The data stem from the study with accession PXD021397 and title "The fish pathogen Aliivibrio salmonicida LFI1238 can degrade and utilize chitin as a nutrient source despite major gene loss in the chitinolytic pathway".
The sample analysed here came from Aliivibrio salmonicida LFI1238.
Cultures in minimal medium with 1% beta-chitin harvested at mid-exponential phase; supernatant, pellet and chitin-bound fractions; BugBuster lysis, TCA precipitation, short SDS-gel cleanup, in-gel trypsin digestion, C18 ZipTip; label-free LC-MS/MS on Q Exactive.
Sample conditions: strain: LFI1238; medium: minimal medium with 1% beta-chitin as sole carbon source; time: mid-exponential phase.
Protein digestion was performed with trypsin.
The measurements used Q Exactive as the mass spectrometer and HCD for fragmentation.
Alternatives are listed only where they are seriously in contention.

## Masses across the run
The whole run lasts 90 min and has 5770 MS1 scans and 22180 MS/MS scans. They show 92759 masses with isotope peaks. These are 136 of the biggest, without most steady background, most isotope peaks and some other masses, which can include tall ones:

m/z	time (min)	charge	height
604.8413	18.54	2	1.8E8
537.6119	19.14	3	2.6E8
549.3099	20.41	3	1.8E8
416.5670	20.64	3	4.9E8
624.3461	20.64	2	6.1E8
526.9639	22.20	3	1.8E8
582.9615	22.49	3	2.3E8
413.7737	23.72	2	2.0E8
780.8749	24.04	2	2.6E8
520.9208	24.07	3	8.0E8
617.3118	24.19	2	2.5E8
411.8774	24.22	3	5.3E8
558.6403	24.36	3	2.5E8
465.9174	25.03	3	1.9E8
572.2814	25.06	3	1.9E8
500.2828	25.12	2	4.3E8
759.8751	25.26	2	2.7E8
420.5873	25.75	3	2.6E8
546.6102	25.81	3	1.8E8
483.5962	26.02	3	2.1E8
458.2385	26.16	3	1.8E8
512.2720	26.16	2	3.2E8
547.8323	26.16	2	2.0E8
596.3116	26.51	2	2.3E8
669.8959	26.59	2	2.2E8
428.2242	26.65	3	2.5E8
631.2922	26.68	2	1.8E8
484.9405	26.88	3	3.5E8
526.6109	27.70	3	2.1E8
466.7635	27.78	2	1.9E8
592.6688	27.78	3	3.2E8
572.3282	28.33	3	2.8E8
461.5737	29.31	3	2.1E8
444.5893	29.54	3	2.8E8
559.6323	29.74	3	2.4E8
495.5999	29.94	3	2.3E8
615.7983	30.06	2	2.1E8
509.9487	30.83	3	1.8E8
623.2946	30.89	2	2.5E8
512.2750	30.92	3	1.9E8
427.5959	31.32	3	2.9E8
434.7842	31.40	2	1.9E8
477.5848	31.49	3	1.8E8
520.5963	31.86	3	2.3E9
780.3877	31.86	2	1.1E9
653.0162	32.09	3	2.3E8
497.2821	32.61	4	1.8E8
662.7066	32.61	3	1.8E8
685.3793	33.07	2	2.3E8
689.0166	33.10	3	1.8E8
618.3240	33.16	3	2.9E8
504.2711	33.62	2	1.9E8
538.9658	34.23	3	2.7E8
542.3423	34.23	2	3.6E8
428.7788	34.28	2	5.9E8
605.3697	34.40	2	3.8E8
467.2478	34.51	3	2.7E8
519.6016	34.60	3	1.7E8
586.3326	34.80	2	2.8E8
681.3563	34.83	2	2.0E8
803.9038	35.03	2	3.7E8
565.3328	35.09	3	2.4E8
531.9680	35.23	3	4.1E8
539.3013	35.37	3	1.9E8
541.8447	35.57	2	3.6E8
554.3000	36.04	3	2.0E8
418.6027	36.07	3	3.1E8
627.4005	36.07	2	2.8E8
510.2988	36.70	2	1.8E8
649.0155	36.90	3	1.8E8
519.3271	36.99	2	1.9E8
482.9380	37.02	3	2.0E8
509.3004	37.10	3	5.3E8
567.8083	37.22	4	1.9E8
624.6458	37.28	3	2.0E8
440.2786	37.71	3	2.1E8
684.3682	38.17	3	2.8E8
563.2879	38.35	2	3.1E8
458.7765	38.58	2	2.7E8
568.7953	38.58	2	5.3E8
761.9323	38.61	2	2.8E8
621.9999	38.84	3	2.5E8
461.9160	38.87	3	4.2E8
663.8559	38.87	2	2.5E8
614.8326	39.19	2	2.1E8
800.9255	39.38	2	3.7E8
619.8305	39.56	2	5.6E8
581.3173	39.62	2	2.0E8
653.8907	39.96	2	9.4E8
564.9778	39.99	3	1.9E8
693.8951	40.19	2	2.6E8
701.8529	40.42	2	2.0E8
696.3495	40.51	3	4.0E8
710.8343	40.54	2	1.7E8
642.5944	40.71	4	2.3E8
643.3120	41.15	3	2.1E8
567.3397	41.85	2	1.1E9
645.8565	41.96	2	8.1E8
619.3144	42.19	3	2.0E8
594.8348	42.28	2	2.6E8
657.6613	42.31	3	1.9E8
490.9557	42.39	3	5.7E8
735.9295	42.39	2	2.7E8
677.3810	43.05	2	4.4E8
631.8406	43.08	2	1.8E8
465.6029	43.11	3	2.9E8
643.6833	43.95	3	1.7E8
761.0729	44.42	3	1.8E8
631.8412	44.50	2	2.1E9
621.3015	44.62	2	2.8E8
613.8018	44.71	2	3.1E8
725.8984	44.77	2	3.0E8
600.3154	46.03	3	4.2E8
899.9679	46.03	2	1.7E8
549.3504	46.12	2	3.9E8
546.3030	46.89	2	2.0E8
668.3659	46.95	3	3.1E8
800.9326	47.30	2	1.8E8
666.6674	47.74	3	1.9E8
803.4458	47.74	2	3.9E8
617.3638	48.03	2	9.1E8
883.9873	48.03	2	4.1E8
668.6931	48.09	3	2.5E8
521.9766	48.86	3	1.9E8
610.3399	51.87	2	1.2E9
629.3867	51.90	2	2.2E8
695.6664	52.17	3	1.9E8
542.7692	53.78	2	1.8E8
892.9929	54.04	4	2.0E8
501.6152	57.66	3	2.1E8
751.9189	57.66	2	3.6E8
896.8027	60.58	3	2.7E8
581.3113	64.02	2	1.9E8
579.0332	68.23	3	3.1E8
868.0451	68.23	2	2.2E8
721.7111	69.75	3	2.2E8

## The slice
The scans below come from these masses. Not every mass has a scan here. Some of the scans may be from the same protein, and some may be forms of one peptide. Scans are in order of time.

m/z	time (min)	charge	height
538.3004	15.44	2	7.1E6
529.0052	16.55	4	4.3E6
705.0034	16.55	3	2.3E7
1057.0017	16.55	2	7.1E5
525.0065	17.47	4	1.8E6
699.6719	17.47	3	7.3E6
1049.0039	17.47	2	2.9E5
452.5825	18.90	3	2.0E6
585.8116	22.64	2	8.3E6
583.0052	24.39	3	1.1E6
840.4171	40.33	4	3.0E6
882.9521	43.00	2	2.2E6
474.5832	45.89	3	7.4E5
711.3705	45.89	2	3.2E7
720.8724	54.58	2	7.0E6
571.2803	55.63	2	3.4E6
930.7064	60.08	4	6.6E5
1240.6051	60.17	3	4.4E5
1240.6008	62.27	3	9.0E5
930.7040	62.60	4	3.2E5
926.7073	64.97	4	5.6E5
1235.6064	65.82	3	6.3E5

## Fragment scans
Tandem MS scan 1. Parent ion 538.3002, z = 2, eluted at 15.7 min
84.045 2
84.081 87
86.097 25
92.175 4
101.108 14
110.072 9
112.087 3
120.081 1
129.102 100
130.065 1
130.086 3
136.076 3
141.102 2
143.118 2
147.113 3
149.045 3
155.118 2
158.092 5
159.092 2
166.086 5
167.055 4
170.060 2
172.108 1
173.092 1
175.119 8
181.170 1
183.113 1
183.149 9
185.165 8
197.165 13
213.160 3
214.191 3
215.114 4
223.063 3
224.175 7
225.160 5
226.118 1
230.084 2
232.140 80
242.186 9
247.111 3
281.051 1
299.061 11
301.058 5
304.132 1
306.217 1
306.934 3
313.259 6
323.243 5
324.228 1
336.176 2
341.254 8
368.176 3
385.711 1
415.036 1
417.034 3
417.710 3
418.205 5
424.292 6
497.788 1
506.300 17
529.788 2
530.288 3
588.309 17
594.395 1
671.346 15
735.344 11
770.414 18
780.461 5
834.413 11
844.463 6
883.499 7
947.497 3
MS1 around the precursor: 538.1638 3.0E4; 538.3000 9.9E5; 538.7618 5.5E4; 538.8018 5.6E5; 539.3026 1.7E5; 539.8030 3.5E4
Best candidate: KLVM[+15.9949]GLADGR (very high, 99%)
Protein: 3-hydroxydecanoyl-[acyl-carrier-protein] dehydratase (fabA, B6ELS3)
Annotation:
ion	m/z
imm(K-NH3)	84.081
imm(L/I)	86.097
a1	101.108
imm(R-NH3)	112.087
y1-NH3	158.092
y1	175.119
a2	214.191
y2-NH3	215.114
b2-H2O	224.175
b2-NH3	225.160
y2	232.140
b2	242.186
int(VM[+15.9949]G)	304.132
a3	313.259
b3-H2O	323.243
b3-NH3	324.228
y7-CH4SO^2	336.176
b3	341.254
y7^2	368.176
y8-CH4SO^2	385.711
y8^2	417.710
y4	418.205
b4-CH4SO	424.292
precursor-CH4SO^2	506.300
precursor-NH3^2	529.788
y6	588.309
b6-CH4SO	594.395
y7-CH4SO	671.346
y7	735.344
y8-CH4SO	770.414
b8-CH4SO	780.461
y8	834.413
b8	844.463
y9-CH4SO	883.499
y9	947.497

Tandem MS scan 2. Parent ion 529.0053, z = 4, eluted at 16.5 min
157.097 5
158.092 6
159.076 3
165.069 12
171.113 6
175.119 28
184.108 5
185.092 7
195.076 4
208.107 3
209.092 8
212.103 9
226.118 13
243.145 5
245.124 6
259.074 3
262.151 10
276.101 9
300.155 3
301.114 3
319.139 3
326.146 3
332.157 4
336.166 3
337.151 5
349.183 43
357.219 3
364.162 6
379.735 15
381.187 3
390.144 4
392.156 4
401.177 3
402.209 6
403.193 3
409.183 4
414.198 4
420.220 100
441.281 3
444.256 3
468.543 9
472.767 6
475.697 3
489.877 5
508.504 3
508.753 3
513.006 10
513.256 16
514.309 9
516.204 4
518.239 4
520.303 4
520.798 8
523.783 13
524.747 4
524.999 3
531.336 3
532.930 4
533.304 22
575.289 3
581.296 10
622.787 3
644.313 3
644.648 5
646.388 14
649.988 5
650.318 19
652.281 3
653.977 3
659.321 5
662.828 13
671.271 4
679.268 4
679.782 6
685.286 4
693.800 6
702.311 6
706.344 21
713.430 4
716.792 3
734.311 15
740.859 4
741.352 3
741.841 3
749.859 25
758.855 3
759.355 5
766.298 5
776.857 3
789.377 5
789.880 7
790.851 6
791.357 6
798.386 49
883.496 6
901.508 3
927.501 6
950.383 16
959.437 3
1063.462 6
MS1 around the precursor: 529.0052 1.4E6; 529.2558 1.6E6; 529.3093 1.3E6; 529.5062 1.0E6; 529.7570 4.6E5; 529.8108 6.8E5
Best candidate: M[+15.9949]QNKPSSYDREDLLASSR (very high, 99%)
Protein: 3-hydroxydecanoyl-[acyl-carrier-protein] dehydratase (fabA, B6ELS3)
Annotation:
ion	m/z
int(PS-CO)	157.097
y1-NH3	158.092
int(AS)	159.076
y1	175.119
int(PS)	185.092
b2-CH4SO	212.103
int(NK)	243.145
y2-NH3	245.124
b2-NH3	259.074
y2	262.151
b2	276.101
b3-CH4SO	326.146
y3-NH3	332.157
y3	349.183
b3	390.144
int(DRE)	401.177
y4-H2O	402.209
y4-NH3	403.193
y4	420.220
b12^3	489.877
precursor-CH4SO^4	513.006
precursor-CH4SO^4+i	513.256
int(DRED)	516.204
b4	518.239
y9^2	523.783
precursor-NH3^4	524.747
precursor-NH3^4+i	524.999
y5	533.304
y15^3	575.289
y10^2	581.296
y6	646.388
y11^2	662.828
y12^2	706.344
b12^2	734.311
y13-H2O^2	740.859
y13-NH3^2	741.352
y13^2	749.859
y14-H2O^2	789.377
y14-NH3^2	789.880
b13^2	790.851
b13^2+i	791.357
y14^2	798.386

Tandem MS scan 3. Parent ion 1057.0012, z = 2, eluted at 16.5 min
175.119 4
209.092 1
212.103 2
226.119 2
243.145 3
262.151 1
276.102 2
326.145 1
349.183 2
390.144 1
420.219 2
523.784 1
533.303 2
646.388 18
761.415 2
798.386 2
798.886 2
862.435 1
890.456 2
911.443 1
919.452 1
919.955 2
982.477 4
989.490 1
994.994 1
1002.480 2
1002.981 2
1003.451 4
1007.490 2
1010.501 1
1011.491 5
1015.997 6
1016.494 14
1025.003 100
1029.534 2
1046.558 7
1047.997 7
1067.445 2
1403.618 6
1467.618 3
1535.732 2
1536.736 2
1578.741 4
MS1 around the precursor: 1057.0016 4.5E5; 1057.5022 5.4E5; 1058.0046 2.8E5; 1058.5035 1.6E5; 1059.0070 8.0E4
Same neutral mass as scan 2, in a different charge state and at about the same time. Shared peaks include scan 2's y1, y2, y3, y4, y5, y6, y9^2 and y14^2.
Best candidate: M[+15.9949]QNKPSSYDREDLLASSR (very high, 99%)
Protein: 3-hydroxydecanoyl-[acyl-carrier-protein] dehydratase (fabA, B6ELS3)
Annotation:
ion	m/z
y1	175.119
b2-CH4SO	212.103
y2	262.151
b2	276.102
b3-CH4SO	326.145
y3	349.183
b3	390.144
y4	420.219
y9^2	523.784
y5	533.303
y6	646.388
y7	761.415
y14^2	798.386
y14^2+i	798.886
y15^2	862.435
y8	890.456
y16^2	919.452
y16^2+i	919.955
b9-CH4SO	1003.451
precursor-CH4SO^2	1025.003
y9-NH3	1029.534
y9	1046.558
precursor-H2O^2	1047.997
b9	1067.445
b12-CH4SO	1403.618
b12	1467.618
y14-NH3	1578.741

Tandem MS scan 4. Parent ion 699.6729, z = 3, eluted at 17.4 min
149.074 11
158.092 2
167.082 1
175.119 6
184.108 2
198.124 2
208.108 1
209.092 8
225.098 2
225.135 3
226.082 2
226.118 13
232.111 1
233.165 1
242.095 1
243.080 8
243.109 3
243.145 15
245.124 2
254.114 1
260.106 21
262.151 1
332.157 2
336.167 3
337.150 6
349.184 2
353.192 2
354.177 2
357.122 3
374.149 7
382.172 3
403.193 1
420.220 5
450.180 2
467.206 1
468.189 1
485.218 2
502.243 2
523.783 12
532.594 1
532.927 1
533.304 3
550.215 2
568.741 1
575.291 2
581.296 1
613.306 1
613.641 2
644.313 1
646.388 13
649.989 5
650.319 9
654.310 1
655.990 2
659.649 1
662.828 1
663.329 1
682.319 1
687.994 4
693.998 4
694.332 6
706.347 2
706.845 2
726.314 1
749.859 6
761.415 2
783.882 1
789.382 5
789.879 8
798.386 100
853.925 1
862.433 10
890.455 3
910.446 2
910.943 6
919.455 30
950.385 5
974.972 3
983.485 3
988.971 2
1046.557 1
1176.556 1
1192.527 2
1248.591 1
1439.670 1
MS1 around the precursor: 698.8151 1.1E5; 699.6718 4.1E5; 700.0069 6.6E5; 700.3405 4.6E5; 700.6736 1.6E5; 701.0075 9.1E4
Compared with scan 3, this peptide measures about 15.99 Da lighter. Shared peaks include that scan's y6, y7, y8, y9, y9^2, y14^2, y15^2 and y16^2. Moved by the same mass: scan 3's b2 to 260.106, b3 to 374.149.
Best candidate: MQNKPSSYDREDLLASSR (very high, 99%)
Protein: 3-hydroxydecanoyl-[acyl-carrier-protein] dehydratase (fabA, B6ELS3)
Annotation:
ion	m/z
y1-NH3	158.092
y1	175.119
a2	232.111
b2-H2O	242.095
b2-NH3	243.080
int(QN)	243.109
int(NK)	243.145
y2-NH3	245.124
b2	260.106
y2	262.151
y3-NH3	332.157
y3	349.184
b3-NH3	357.122
b3	374.149
y4-NH3	403.193
y4	420.220
b4-NH3	485.218
b4	502.243
y9^2	523.783
y5	533.304
int(PSSYD)	550.215
y15^3	575.291
y10^2	581.296
y16^3	613.306
y16^3+i	613.641
y6	646.388
y11-NH3^2	654.310
y17^3	655.990
y11^2	662.828
y11^2+i	663.329
precursor-NH3^3	693.998
precursor-NH3^3+i	694.332
y12^2	706.347
y12^2+i	706.845
b12^2	726.314
y13^2	749.859
y7	761.415
y14-H2O^2	789.382
y14-NH3^2	789.879
y14^2	798.386
y15-NH3^2	853.925
y15^2	862.433
y8	890.455
y16-H2O^2	910.446
y16-NH3^2	910.943
y16^2	919.455
y17-NH3^2	974.972
y17^2	983.485
y9	1046.557

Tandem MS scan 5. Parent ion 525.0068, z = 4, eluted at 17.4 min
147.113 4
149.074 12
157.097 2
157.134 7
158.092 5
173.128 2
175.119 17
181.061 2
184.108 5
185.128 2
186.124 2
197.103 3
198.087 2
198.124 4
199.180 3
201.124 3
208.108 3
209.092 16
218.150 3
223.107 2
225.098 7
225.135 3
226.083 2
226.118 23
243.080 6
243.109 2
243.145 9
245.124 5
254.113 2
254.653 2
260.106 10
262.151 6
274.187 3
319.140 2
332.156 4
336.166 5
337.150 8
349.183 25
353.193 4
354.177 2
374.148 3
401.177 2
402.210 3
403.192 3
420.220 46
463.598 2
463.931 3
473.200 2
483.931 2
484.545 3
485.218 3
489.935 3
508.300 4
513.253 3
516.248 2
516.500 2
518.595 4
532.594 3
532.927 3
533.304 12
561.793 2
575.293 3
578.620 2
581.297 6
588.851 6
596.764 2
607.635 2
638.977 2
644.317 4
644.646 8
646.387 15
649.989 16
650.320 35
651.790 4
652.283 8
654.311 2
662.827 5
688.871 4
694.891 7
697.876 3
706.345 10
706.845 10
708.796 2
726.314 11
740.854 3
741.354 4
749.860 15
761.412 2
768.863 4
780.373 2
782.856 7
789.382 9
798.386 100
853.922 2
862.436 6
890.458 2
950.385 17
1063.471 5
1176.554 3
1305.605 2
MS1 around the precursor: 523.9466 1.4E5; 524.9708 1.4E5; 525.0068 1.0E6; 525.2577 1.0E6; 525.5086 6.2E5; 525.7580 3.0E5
Same neutral mass as scan 4, in a different charge state and at about the same time. Recurring here: scan 4's y8, y10^2, y11^2, y12^2, y13^2, y14^2, y15^2 and y15^3.
Best candidate: MQNKPSSYDREDLLASSR (very high, 99%)
Protein: 3-hydroxydecanoyl-[acyl-carrier-protein] dehydratase (fabA, B6ELS3)
Annotation:
ion	m/z
int(LA-CO)	157.134
y1-NH3	158.092
y1	175.119
int(LA)	185.128
b2-NH3	243.080
b4-NH3^2	243.109
int(NK)	243.145
y2-NH3	245.124
b2	260.106
y2	262.151
y3-NH3	332.156
y3	349.183
b3	374.148
int(DRE)	401.177
y4-H2O	402.210
b10^3	403.192
y4	420.220
b12^3	484.545
b4-NH3	485.218
y14^3	532.594
y14^3+i	532.927
y5	533.304
y15^3	575.293
y10^2	581.297
y6	646.387
y11-NH3^2	654.311
y11^2	662.827
y12^2	706.345
y12^2+i	706.845
b12^2	726.314
y13-H2O^2	740.854
y13-NH3^2	741.354
y13^2	749.860
y7	761.412
b13^2	782.856
y14-H2O^2	789.382
y14^2	798.386
y15-NH3^2	853.922
y15^2	862.436
y8	890.458

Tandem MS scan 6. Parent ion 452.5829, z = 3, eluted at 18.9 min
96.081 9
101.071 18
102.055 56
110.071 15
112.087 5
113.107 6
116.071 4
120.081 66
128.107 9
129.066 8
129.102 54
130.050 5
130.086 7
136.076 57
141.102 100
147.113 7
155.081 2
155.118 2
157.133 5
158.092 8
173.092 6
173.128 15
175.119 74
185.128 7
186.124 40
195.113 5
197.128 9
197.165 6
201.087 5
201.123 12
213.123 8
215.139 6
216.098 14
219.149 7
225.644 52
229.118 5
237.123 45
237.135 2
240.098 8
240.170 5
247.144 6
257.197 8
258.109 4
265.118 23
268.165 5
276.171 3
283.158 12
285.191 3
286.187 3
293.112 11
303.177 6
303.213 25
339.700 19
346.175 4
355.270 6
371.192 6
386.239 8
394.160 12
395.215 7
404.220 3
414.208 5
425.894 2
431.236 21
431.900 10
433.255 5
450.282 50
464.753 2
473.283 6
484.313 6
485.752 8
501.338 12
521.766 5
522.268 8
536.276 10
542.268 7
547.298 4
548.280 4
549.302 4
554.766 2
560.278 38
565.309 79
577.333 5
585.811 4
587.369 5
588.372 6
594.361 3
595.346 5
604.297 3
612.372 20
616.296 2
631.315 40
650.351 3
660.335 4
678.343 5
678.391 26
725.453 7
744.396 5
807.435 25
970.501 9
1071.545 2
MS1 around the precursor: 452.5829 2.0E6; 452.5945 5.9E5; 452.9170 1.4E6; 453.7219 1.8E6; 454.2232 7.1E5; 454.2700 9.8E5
Best candidate: K[+57.0215]VTYEIDFKR (low, 60%); [+57.0215]-KVTYEIDFKR (very low, 30%)
Positional isomers that this scan does not fully resolve.
Protein: 3-hydroxydecanoyl-[acyl-carrier-protein] dehydratase (fabA, B6ELS3)
Annotation (best match):
ion	m/z
imm(E)	102.055
imm(R-NH3)	112.087
imm(F)	120.081
imm(Y)	136.076
y1-NH3	158.092
int(VT-CO)	173.128
y1	175.119
int(VT)	201.123
y3^2	225.644
int(ID)	229.118
int(TY-CO)	237.123
a2	257.197
int(TY)	265.118
b2-NH3	268.165
int(FK)	276.171
y4^2	283.158
b2	285.191
y2-NH3	286.187
int(YE)	293.112
y2	303.213
y5^2	339.700
b3	386.239
int(TYE)	394.160
y6-H2O^2	395.215
y6^2	404.220
y3-NH3	433.255
y3	450.282
y7^2	485.752
y8^2	536.276
y4-H2O	547.298
y4-NH3	548.280
b4	549.302
y4	565.309
y9^2	585.811
a5	650.351
b5-H2O	660.335
b5	678.343
y5	678.391
y6	807.435
y7	970.501
y8	1071.545

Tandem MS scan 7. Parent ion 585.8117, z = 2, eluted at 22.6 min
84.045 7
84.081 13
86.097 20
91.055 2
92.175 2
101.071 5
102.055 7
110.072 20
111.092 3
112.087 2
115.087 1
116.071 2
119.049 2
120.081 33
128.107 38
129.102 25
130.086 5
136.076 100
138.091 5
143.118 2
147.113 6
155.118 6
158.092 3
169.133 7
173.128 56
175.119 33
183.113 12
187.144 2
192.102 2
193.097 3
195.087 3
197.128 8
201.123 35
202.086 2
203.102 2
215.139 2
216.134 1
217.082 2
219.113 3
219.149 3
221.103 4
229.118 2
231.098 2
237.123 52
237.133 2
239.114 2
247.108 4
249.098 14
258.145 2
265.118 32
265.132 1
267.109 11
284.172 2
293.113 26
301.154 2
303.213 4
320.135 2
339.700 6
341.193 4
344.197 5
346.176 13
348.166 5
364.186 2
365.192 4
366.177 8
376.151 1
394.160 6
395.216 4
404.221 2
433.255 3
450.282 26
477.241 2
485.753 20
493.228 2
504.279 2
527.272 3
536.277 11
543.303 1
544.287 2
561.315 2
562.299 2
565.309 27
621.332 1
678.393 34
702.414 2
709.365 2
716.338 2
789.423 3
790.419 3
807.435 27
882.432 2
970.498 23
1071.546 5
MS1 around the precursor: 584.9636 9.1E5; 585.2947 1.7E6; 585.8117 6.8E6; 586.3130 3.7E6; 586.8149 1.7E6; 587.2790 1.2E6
Best candidate: VTYEIDFKR (very high, 99%)
Protein: 3-hydroxydecanoyl-[acyl-carrier-protein] dehydratase (fabA, B6ELS3)
Annotation:
ion	m/z
imm(E-H2O)	84.045
imm(K-NH3)	84.081
imm(L/I)	86.097
imm(E)	102.055
imm(R-NH3)	112.087
imm(F)	120.081
imm(Y)	136.076
y1-NH3	158.092
a2	173.128
y1	175.119
b2-H2O	183.113
b2	201.123
int(ID)	229.118
int(TY-CO)	237.123
int(TY-H2O)	247.108
int(TY)	265.118
int(YE)	293.113
y2	303.213
y5^2	339.700
b3-H2O	346.176
b3	364.186
int(TYE-H2O)	376.151
int(TYE)	394.160
y6-H2O^2	395.216
y6^2	404.221
y3-NH3	433.255
y3	450.282
y7-NH3^2	477.241
y7^2	485.753
b4	493.228
int(IDFK)	504.279
y8-H2O^2	527.272
y8^2	536.277
y4	565.309
y5	678.393
y6-H2O	789.423
y6-H2O+i	790.419
y6	807.435
y7	970.498
y8	1071.546
Looks chimeric with: QHVPVFVTEDM[+15.9949]IGHK/3 at m/z 584.96, with y1 147.113, y2 284.172, y3 341.193, b3 365.192, b5 561.315, y6 716.338

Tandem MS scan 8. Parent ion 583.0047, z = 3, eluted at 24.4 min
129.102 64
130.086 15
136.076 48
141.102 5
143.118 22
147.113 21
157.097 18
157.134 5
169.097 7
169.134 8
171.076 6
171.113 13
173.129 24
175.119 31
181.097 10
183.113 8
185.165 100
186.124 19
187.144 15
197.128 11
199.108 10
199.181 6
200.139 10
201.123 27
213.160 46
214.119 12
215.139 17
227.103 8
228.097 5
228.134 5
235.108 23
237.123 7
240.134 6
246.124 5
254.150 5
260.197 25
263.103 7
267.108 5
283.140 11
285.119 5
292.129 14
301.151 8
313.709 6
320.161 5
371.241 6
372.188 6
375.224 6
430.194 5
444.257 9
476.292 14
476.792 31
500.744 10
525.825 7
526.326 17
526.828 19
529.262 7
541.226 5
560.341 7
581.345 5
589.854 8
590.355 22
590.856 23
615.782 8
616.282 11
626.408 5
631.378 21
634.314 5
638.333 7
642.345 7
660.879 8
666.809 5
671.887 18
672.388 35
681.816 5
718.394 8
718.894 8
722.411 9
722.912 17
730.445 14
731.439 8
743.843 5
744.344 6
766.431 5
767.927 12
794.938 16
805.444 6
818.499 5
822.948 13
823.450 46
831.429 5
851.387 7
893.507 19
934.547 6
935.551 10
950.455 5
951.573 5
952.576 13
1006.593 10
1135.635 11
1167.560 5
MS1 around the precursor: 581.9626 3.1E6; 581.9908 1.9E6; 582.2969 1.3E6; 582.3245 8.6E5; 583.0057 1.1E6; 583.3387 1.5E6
Best candidate: VLVDGKEIYVAK[+57.0215]DLK (high, 90%)
Protein: 3-hydroxydecanoyl-[acyl-carrier-protein] dehydratase (fabA, B6ELS3)
Annotation:
ion	m/z
y1-H2O	129.102
y1-NH3	130.086
imm(Y)	136.076
y1	147.113
a2	185.165
b2	213.160
y2	260.197
int(DGK)	301.151
int(AK[+57.0215]D)	372.188
y3	375.224
int(DGKE)	430.194
y4	560.341
y5	631.378
y11^2	660.879
y12^2	718.394
y12^2+i	718.894
y6	730.445
y13^2	767.927
y7	893.507
y8	1006.593
y9	1135.635

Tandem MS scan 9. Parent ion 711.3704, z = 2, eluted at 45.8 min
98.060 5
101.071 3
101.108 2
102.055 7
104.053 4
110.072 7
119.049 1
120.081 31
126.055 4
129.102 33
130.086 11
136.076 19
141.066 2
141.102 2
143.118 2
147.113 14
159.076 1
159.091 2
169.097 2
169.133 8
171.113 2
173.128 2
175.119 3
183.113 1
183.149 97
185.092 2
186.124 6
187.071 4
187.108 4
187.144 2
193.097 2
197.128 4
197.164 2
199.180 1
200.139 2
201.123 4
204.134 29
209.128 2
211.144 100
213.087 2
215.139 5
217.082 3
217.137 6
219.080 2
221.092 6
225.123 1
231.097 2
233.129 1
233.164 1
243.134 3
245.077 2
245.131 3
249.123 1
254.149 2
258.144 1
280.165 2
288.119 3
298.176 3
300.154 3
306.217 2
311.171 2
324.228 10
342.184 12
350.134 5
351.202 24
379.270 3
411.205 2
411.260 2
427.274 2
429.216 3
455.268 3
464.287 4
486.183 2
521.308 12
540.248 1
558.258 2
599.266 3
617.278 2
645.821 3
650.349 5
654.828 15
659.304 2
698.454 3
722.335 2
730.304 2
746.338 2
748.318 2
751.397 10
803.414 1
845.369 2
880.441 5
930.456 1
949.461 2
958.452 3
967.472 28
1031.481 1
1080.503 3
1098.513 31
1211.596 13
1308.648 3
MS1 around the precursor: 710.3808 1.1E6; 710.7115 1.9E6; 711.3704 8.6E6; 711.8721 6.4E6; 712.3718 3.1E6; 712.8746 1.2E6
Best candidate: IPLMSETEGLFGK (very high, 99%)
Protein: 3-hydroxydecanoyl-[acyl-carrier-protein] dehydratase (fabA, B6ELS3)
Annotation:
ion	m/z
imm(K)	101.108
imm(E)	102.055
imm(M)	104.053
imm(F)	120.081
y1-H2O	129.102
y1-NH3	130.086
int(GL-CO)	143.118
y1	147.113
int(EG-CO)	159.076
int(GL)	171.113
a2	183.149
y2-H2O	186.124
int(EG)	187.071
y2-NH3	187.108
y2	204.134
b2	211.144
int(ET-H2O)	213.087
int(SE)	217.082
int(LM-CO)	217.137
int(MS)	219.080
int(ET)	231.097
int(LM)	245.131
int(TEG)	288.119
int(EGL)	300.154
b3-H2O	306.217
b3	324.228
int(PLM)	342.184
y3	351.202
a4	427.274
int(PLMS)	429.216
b4	455.268
y4	464.287
y5	521.308
int(PLMSE)	558.258
y12-H2O^2	645.821
y6	650.349
y12^2	654.828
int(PLMSET)	659.304
y7	751.397
y8	880.441
a9	930.456
y9-H2O	949.461
b9	958.452
y9	967.472
y10-H2O	1080.503
y10	1098.513
y11	1211.596
y12	1308.648

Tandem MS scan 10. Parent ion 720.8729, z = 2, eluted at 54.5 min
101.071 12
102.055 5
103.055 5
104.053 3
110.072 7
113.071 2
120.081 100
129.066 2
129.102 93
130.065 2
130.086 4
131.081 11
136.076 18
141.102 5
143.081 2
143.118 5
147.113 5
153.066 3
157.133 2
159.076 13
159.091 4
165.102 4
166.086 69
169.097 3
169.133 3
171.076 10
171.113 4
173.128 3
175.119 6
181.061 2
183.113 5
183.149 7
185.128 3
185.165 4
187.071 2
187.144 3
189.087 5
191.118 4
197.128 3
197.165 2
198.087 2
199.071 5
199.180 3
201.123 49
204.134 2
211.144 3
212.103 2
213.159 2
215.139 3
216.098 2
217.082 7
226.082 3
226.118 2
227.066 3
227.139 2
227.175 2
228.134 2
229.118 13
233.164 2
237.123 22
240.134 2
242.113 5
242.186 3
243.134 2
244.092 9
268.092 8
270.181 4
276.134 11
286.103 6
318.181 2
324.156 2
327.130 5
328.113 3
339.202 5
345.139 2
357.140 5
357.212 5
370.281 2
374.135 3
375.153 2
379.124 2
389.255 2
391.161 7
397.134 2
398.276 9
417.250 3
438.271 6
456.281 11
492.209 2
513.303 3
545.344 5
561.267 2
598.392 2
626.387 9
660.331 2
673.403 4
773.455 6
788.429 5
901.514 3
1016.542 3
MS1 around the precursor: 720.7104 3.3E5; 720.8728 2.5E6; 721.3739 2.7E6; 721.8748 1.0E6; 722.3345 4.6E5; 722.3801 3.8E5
Best candidate: DLKVGLFQDTSAF (very high, 99%)
Protein: 3-hydroxydecanoyl-[acyl-carrier-protein] dehydratase (fabA, B6ELS3)
Annotation:
ion	m/z
imm(Q)	101.071
imm(F)	120.081
int(SA-CO)	131.081
int(GL-CO)	143.118
int(SA)	159.076
y1	166.086
int(TS-H2O)	171.076
int(GL)	171.113
int(TS)	189.087
int(DT-H2O)	199.071
a2	201.123
int(QD-CO)	216.098
int(DT)	217.082
b2	229.118
y2	237.123
int(LK)	242.186
int(QD)	244.092
int(VGL)	270.181
int(FQ)	276.134
int(GLF)	318.181
y3	324.156
int(QDT-H2O)	327.130
b3-H2O	339.202
int(QDT)	345.139
b3	357.212
int(DTSA)	375.153
int(FQD)	391.161
int(LKVG)	398.276
int(VGLF)	417.250
b4-H2O	438.271
b4	456.281
int(FQDT)	492.209
b5	513.303
a6	598.392
b6	626.387
b7	773.455
b8	901.514
b9	1016.542

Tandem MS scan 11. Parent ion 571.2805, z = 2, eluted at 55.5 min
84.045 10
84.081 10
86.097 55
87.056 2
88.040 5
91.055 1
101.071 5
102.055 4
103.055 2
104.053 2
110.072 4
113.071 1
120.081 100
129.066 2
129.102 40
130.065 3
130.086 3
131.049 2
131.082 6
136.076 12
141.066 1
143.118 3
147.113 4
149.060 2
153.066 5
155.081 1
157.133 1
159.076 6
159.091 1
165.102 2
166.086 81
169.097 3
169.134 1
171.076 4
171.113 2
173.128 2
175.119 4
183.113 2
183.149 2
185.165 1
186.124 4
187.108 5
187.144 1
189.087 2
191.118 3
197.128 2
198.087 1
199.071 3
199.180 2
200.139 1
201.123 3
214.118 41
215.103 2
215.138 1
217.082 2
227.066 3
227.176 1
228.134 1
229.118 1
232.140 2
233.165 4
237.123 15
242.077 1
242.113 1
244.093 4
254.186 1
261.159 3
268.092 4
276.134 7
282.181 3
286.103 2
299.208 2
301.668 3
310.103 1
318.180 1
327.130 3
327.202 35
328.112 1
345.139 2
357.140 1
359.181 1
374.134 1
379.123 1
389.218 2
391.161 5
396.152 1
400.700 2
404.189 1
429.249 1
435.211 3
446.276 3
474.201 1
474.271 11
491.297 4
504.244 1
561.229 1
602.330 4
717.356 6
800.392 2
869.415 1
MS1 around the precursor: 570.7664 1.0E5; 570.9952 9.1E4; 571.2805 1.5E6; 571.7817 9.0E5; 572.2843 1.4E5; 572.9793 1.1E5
Compared with scan 10, this peptide measures about 299.18 Da lighter. The peaks in common include that scan's y1 and y2. Moved by the same mass: that scan's b5 to 214.118 (b2 here), b6 to 327.202 (b3 here), b7 to 474.271 (b4 here), b8 to 602.330 (b5 here), b9 to 717.356 (b6 here).
Best candidate: [+57.0215]-VGLFQDTSAF (moderate, 75%)
Protein: 3-hydroxydecanoyl-[acyl-carrier-protein] dehydratase (fabA, B6ELS3), if the peptide is right
Annotation:
ion	m/z
imm(Q-NH3)	84.045
imm(L/I)	86.097
imm(D)	88.040
imm(Q)	101.071
imm(F)	120.081
a1	129.102
int(SA-CO)	131.082
int(SA-H2O)	141.066
int(GL-CO)	143.118
int(SA)	159.076
y1	166.086
int(TS-H2O)	171.076
int(GL)	171.113
a2	186.124
int(TS)	189.087
int(DT-H2O)	199.071
b2	214.118
int(DT)	217.082
int(LF-CO)	233.165
y2	237.123
int(QD)	244.093
int(LF)	261.159
int(FQ)	276.134
a3	299.208
int(GLF)	318.180
int(QDT-H2O)	327.130
b3	327.202
int(QDT)	345.139
int(LFQ)	389.218
int(FQD)	391.161
a4	446.276
b4	474.271
int(LFQD)	504.244
b5	602.330
b6	717.356
b7-H2O	800.392

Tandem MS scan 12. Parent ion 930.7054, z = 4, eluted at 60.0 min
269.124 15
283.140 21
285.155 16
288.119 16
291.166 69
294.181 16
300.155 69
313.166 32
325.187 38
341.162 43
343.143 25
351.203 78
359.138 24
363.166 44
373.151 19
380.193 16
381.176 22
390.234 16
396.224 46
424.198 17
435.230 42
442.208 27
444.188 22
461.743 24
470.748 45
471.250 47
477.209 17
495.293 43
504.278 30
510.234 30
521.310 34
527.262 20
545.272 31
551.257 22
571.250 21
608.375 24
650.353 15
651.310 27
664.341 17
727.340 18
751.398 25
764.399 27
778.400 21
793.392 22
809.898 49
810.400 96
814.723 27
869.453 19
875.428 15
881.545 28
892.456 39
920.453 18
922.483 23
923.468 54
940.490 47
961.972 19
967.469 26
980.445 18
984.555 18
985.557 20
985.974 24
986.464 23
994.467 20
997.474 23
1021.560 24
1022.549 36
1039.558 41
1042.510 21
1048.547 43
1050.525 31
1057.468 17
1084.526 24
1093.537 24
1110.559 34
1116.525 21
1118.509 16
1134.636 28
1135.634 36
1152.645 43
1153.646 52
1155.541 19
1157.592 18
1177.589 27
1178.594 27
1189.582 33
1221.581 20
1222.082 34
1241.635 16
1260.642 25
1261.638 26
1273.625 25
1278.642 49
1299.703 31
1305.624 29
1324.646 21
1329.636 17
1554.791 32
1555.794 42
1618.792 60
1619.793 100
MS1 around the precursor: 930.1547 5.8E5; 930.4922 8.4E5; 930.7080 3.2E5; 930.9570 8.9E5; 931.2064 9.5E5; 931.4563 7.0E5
Relative to scan 9, this peptide measures about 2298.07 Da heavier. Recurring here: that scan's y3, y5, y6, y7 and y9.
Best candidate: GELFGPNGPQLPAPNM[+15.9949]LMMDRIPLM[+15.9949]SETEGLFGK (moderate, 80%)
Protein: 3-hydroxydecanoyl-[acyl-carrier-protein] dehydratase (fabA, B6ELS3), if the peptide is right
Annotation:
ion	m/z
int(GPN)	269.124
int(GPQ)	283.140
int(TEG)	288.119
b3	300.155
y3	351.203
int(PNM[+15.9949])	359.138
int(PAPN)	380.193
int(GPQL)	396.224
y5-NH3	504.278
y5	521.310
y6	650.353
y7	751.398
y21^3	814.723
y16^2	920.453
y9	967.469
b10-NH3	980.445
y17^2	985.974
b10	997.474
y18^2	1042.510
b11-NH3	1093.537
b11	1110.559
y21-CH4SO^2	1189.582
y21^2	1221.581
y21^2+i	1222.082
b13-H2O	1260.642
b13-H2O+i	1261.638
y23-CH4SO^2	1273.625
b13	1278.642
y23^2	1305.624
y12	1324.646

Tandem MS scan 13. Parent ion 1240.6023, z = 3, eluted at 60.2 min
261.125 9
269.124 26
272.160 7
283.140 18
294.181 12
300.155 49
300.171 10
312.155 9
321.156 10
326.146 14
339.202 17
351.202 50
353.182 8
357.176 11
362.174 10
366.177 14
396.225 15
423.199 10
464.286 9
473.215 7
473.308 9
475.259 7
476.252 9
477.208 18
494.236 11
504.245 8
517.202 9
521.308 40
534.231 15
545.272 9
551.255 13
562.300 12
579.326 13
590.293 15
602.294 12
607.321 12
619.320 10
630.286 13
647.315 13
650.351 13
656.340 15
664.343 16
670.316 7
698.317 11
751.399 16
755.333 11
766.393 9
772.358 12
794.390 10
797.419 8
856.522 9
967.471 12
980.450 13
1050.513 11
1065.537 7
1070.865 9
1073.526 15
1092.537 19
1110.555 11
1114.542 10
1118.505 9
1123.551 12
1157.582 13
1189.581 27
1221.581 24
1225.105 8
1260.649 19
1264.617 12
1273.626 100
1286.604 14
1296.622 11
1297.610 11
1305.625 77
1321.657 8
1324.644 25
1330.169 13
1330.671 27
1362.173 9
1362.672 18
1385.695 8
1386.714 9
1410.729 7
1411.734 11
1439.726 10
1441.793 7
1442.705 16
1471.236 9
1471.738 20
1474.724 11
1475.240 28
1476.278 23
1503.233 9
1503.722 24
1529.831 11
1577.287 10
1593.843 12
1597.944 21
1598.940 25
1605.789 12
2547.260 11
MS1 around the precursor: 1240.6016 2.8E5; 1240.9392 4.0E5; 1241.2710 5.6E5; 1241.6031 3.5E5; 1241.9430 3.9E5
Against scan 9, the neutral mass is about 2298.06 Da heavier. Shared peaks include that scan's y3, y4, y5, y6, y7 and y9.
Best candidate: GELFGPNGPQLPAPNMLM[+15.9949]MDRIPLM[+15.9949]SETEGLFGK (low, 50%); GELFGPNGPQLPAPNMLMM[+15.9949]DRIPLM[+15.9949]SETEGLFGK (very low, 35%)
Positional isomers that this scan does not fully resolve.
Protein: 3-hydroxydecanoyl-[acyl-carrier-protein] dehydratase (fabA, B6ELS3)
Annotation (best match):
ion	m/z
int(GPN)	269.124
a3	272.160
int(GPQ)	283.140
b3	300.155
int(GPNG)	326.146
int(PQL)	339.202
y3	351.202
int(PNGP)	366.177
int(GPQL)	396.225
y4	464.286
a5	476.252
int(PNGPQ)	494.236
b5	504.245
y5	521.308
int(PNGPQL)	607.321
y6	650.351
b7-NH3	698.317
y7	751.399
b8-NH3	755.333
b8	772.358
y14^2	797.419
y9	967.471
b10-NH3	980.450
y18^2	1050.513
b11-H2O	1092.537
b11	1110.555
y21-CH4SO^2	1189.581
y21^2	1221.581
y12-CH4SO	1260.649
y23-CH4SO^2	1273.626
y23-H2O^2	1296.622
y23^2	1305.625
y12	1324.644
y24-CH4SO^2	1330.169
y24-CH4SO^2+i	1330.671
y24^2	1362.173
y24^2+i	1362.672
y27-CH4SO^2	1471.236
b15-H2O	1471.738
y26^2	1474.724
y27^2	1503.233
y27^2+i	1503.722
y14-CH4SO	1529.831
y14	1593.843

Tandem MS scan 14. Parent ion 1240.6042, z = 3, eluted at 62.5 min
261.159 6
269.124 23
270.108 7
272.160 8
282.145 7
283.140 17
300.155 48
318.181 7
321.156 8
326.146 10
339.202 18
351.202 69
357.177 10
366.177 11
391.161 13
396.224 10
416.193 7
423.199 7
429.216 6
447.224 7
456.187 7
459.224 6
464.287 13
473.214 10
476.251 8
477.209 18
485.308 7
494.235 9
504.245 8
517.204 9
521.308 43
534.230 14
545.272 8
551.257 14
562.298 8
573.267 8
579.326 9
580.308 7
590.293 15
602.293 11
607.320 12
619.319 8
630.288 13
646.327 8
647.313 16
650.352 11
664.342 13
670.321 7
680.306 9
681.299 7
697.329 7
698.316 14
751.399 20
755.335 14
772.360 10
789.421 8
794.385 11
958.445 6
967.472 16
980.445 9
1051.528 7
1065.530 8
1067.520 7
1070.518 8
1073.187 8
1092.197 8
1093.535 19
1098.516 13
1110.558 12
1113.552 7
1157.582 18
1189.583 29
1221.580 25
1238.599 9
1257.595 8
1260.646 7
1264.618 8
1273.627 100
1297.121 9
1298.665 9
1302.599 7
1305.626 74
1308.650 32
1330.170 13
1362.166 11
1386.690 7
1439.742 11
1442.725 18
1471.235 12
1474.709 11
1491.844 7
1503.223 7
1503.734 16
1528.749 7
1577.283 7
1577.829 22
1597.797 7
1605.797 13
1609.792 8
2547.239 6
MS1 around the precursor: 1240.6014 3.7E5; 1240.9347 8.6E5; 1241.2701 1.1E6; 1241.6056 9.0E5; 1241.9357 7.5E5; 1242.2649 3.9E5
Best candidate: GELFGPNGPQLPAPNM[+15.9949]LM[+15.9949]MDRIPLMSETEGLFGK (low, 40%); GELFGPNGPQLPAPNMLM[+15.9949]M[+15.9949]DRIPLMSETEGLFGK (very low, 30%); GELFGPNGPQLPAPNM[+15.9949]LMM[+15.9949]DRIPLMSETEGLFGK (very low, 25%)
Positional isomers that this scan does not fully resolve.
Protein: 3-hydroxydecanoyl-[acyl-carrier-protein] dehydratase (fabA, B6ELS3)
Annotation (best match):
ion	m/z
y5^2	261.159
int(GPN)	269.124
a3	272.160
b3-H2O	282.145
int(GPQ)	283.140
b3	300.155
int(LFG)	318.181
int(GPNG)	326.146
int(PQL)	339.202
y3	351.202
int(PNGP)	366.177
int(GPQL)	396.224
int(FGPN)	416.193
b4-H2O	429.216
b4	447.224
y4	464.287
a5	476.251
int(PNGPQ)	494.235
b5	504.245
y5	521.308
int(PNGPQL)	607.320
y6	650.352
b7-H2O	697.329
b7-NH3	698.316
y7	751.399
b8-NH3	755.335
b8	772.360
y14^2	789.421
y9	967.472
b10-NH3	980.445
b11-NH3	1093.535
y10	1098.516
b11	1110.558
y21-CH4SO^2	1189.583
y21^2	1221.580
b13-H2O	1260.646
y23-CH4SO^2	1273.627
y23-NH3^2	1297.121
y23^2	1305.626
y12	1308.650
y24-CH4SO^2	1330.170
y24^2	1362.166
y27-CH4SO^2	1471.235
y27^2	1503.223
y27^2+i	1503.734
y14	1577.829

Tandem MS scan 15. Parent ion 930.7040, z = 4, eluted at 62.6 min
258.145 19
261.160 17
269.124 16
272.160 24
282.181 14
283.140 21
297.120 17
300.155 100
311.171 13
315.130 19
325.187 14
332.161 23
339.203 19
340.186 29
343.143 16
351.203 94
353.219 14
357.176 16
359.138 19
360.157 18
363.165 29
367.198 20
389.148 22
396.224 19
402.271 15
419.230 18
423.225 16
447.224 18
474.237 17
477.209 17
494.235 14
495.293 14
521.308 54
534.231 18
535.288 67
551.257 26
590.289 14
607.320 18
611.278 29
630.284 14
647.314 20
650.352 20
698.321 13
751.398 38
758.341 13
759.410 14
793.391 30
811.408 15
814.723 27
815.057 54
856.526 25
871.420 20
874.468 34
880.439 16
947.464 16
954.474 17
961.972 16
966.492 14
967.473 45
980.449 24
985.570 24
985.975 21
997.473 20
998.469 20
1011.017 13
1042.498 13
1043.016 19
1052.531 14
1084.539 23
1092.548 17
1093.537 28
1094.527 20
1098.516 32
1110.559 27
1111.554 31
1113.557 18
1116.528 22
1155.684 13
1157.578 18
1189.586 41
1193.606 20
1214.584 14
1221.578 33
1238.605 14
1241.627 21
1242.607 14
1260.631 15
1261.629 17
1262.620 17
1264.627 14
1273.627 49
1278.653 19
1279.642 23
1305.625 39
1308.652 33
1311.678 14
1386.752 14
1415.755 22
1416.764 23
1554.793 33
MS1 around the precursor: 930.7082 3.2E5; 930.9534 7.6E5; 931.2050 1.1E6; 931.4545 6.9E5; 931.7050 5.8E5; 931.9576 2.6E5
Best candidate: GELFGPNGPQLPAPNM[+15.9949]LMM[+15.9949]DRIPLMSETEGLFGK (low, 50%); GELFGPNGPQLPAPNM[+15.9949]LM[+15.9949]MDRIPLMSETEGLFGK (low, 40%)
Positional isomers that this scan does not fully resolve.
Protein: 3-hydroxydecanoyl-[acyl-carrier-protein] dehydratase (fabA, B6ELS3)
Annotation (best match):
ion	m/z
y5^2	261.160
int(GPN)	269.124
a3	272.160
int(LPA)	282.181
int(GPQ)	283.140
b3	300.155
int(PQL)	339.203
y3	351.203
int(PNM[+15.9949])	359.138
y7-H2O^2	367.198
int(GPQL)	396.224
a4	419.230
b4	447.224
int(PNGPQ)	494.235
y5	521.308
int(PNGPQL)	607.320
y6	650.352
b7-NH3	698.321
y7	751.398
y21^3	814.723
y21^3+i	815.057
y8	880.439
y9	967.473
b10-NH3	980.449
y17^2	985.975
b10	997.473
b10+i	998.469
b11-H2O	1092.548
b11-NH3	1093.537
y10	1098.516
b11	1110.559
b11+i	1111.554
y21-CH4SO^2	1189.586
y21^2	1221.578
b13-H2O	1260.631
b13-NH3	1261.629
y23-CH4SO^2	1273.627
b13	1278.653
y23^2	1305.625
y12	1308.652

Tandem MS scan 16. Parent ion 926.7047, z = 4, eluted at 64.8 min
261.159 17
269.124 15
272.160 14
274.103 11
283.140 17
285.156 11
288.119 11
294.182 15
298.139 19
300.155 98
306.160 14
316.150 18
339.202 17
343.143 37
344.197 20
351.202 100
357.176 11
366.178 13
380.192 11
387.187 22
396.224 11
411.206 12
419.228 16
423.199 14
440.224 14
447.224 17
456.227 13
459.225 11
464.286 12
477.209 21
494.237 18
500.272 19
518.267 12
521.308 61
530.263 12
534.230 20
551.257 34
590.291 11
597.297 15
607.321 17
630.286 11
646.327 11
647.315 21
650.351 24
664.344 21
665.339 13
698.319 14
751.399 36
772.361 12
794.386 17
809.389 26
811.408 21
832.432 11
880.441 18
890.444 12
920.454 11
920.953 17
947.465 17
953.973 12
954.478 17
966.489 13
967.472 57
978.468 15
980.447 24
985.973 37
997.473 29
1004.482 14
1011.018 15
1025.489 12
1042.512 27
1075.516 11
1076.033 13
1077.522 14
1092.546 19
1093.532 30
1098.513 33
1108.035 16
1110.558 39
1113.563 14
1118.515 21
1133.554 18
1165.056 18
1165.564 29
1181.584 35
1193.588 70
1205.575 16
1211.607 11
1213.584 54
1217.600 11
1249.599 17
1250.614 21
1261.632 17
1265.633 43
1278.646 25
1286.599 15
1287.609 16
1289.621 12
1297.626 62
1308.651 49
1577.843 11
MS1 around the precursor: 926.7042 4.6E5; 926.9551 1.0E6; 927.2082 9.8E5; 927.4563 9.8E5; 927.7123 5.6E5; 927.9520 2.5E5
Compared with scan 9, this peptide measures about 2282.06 Da heavier. The peaks in common include scan 9's y5, y6, y7, y8, y9, y10, y11 and y12.
Best candidate: GELFGPNGPQLPAPNMLMM[+15.9949]DRIPLMSETEGLFGK (high, 95%)
Protein: 3-hydroxydecanoyl-[acyl-carrier-protein] dehydratase (fabA, B6ELS3)
Annotation:
ion	m/z
y5^2	261.159
int(GPN)	269.124
a3	272.160
int(GPQ)	283.140
int(TEG)	288.119
b3	300.155
int(PQL)	339.202
int(PNM)	343.143
y3	351.202
int(PNGP)	366.178
int(PAPN)	380.192
int(GPQL)	396.224
a4	419.228
b4	447.224
int(PNML)	456.227
y4	464.286
int(PNGPQ)	494.237
y5	521.308
y11-H2O^2	597.297
int(PNGPQL)	607.321
y6	650.351
b7-NH3	698.319
y7	751.399
b8	772.361
y21^3	809.389
y8	880.441
y16^2	920.454
y16^2+i	920.953
y17-CH4SO^2	953.973
y17-CH4SO^2+i	954.478
y9	967.472
b10-NH3	980.447
y17^2	985.973
b10	997.473
y18^2	1042.512
y19-CH4SO^2	1076.033
b11-H2O	1092.546
b11-NH3	1093.532
y10	1098.513
y19^2	1108.035
b11	1110.558
y20^2	1165.056
y20^2+i	1165.564
y21-CH4SO^2	1181.584
y11-H2O	1193.588
y11	1211.607
y21^2	1213.584
b13-NH3	1261.632
y23-CH4SO^2	1265.633
b13	1278.646
y23^2	1297.626
y12	1308.651
y14	1577.843

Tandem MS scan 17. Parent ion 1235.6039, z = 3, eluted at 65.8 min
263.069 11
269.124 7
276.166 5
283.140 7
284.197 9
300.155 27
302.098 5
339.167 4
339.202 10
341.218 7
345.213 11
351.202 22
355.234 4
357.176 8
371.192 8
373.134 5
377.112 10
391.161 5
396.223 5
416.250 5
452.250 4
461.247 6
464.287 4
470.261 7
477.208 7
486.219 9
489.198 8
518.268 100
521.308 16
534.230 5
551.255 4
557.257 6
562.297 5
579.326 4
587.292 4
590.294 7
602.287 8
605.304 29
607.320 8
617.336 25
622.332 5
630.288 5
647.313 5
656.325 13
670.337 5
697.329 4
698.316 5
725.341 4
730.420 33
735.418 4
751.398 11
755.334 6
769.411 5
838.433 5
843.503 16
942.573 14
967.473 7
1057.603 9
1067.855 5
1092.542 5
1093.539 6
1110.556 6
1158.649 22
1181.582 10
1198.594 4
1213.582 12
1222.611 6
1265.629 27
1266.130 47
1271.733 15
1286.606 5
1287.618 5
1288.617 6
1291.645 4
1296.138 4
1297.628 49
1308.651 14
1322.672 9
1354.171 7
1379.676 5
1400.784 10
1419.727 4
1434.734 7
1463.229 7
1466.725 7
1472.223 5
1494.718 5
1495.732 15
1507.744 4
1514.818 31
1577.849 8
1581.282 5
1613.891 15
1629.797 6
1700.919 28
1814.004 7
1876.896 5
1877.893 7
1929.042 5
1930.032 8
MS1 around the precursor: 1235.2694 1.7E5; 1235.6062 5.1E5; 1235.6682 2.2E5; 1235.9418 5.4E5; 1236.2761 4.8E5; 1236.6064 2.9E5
Best candidate: GELFGPNGPQLPAPNM[+15.9949]LMMDRIPLMSETEGLFGK isolated at M+1 (high, 85%)
Protein: 3-hydroxydecanoyl-[acyl-carrier-protein] dehydratase (fabA, B6ELS3)
Annotation:
ion	m/z
int(GPN)	269.124
int(GPQ)	283.140
b3	300.155
int(PQL)	339.202
y3	351.202
int(GPQL)	396.223
y4	464.287
y5	521.308
int(PNGPQL)	607.320
b7-H2O	697.329
b7-NH3	698.316
y7	751.398
b8-NH3	755.334
y9	967.473
b11-H2O	1092.542
b11-NH3	1093.539
b11	1110.556
y21-CH4SO^2	1181.582
y21^2	1213.582
y23-CH4SO^2	1265.629
y23-CH4SO^2+i	1266.130
y23-H2O^2	1288.617
y23^2	1297.628
y12	1308.651
y24^2	1354.171
y26-CH4SO^2	1434.734
y26^2	1466.725
y14	1577.849

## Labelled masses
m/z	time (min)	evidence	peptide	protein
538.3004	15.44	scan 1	KLVM[+15.9949]GLADGR	fabA
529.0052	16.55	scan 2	M[+15.9949]QNKPSSYDREDLLASSR	fabA
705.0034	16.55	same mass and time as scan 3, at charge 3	M[+15.9949]QNKPSSYDREDLLASSR	fabA
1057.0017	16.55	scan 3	M[+15.9949]QNKPSSYDREDLLASSR	fabA
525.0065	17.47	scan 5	MQNKPSSYDREDLLASSR	fabA
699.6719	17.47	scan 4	MQNKPSSYDREDLLASSR	fabA
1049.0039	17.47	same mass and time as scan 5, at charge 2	MQNKPSSYDREDLLASSR	fabA
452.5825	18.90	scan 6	K[+57.0215]VTYEIDFKR (site uncertain)	fabA
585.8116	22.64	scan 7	VTYEIDFKR	fabA
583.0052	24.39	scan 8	VLVDGKEIYVAK[+57.0215]DLK	fabA
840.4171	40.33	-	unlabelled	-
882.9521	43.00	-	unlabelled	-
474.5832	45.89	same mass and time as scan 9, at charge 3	IPLMSETEGLFGK	fabA
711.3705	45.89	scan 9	IPLMSETEGLFGK	fabA
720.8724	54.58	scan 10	DLKVGLFQDTSAF	fabA
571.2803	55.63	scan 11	[+57.0215]-VGLFQDTSAF (uncertain)	fabA, if the peptide is right
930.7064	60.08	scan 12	GELFGPNGPQLPAPNM[+15.9949]LMMDRIPLM[+15.9949]SETEGLFGK (uncertain)	fabA, if the peptide is right
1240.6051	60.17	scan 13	GELFGPNGPQLPAPNMLM[+15.9949]MDRIPLM[+15.9949]SETEGLFGK (site uncertain)	fabA
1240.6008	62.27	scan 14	GELFGPNGPQLPAPNM[+15.9949]LM[+15.9949]MDRIPLMSETEGLFGK (site uncertain)	fabA
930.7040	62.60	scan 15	GELFGPNGPQLPAPNM[+15.9949]LMM[+15.9949]DRIPLMSETEGLFGK (site uncertain)	fabA
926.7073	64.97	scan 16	GELFGPNGPQLPAPNMLMM[+15.9949]DRIPLMSETEGLFGK	fabA
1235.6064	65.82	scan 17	GELFGPNGPQLPAPNM[+15.9949]LMMDRIPLMSETEGLFGK isolated at M+1	fabA

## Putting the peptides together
- Scans 1, 2, 3, 4, 5, 6, 7, 8, 9, 10, 13, 14, 15, 16 and 17: 8 peptides of 3-hydroxydecanoyl-[acyl-carrier-protein] dehydratase (fabA, B6ELS3). These scans cover residues 1-52, 124-133 and 138-172 of its 172 residues. Scans 11 and 12 may belong here too.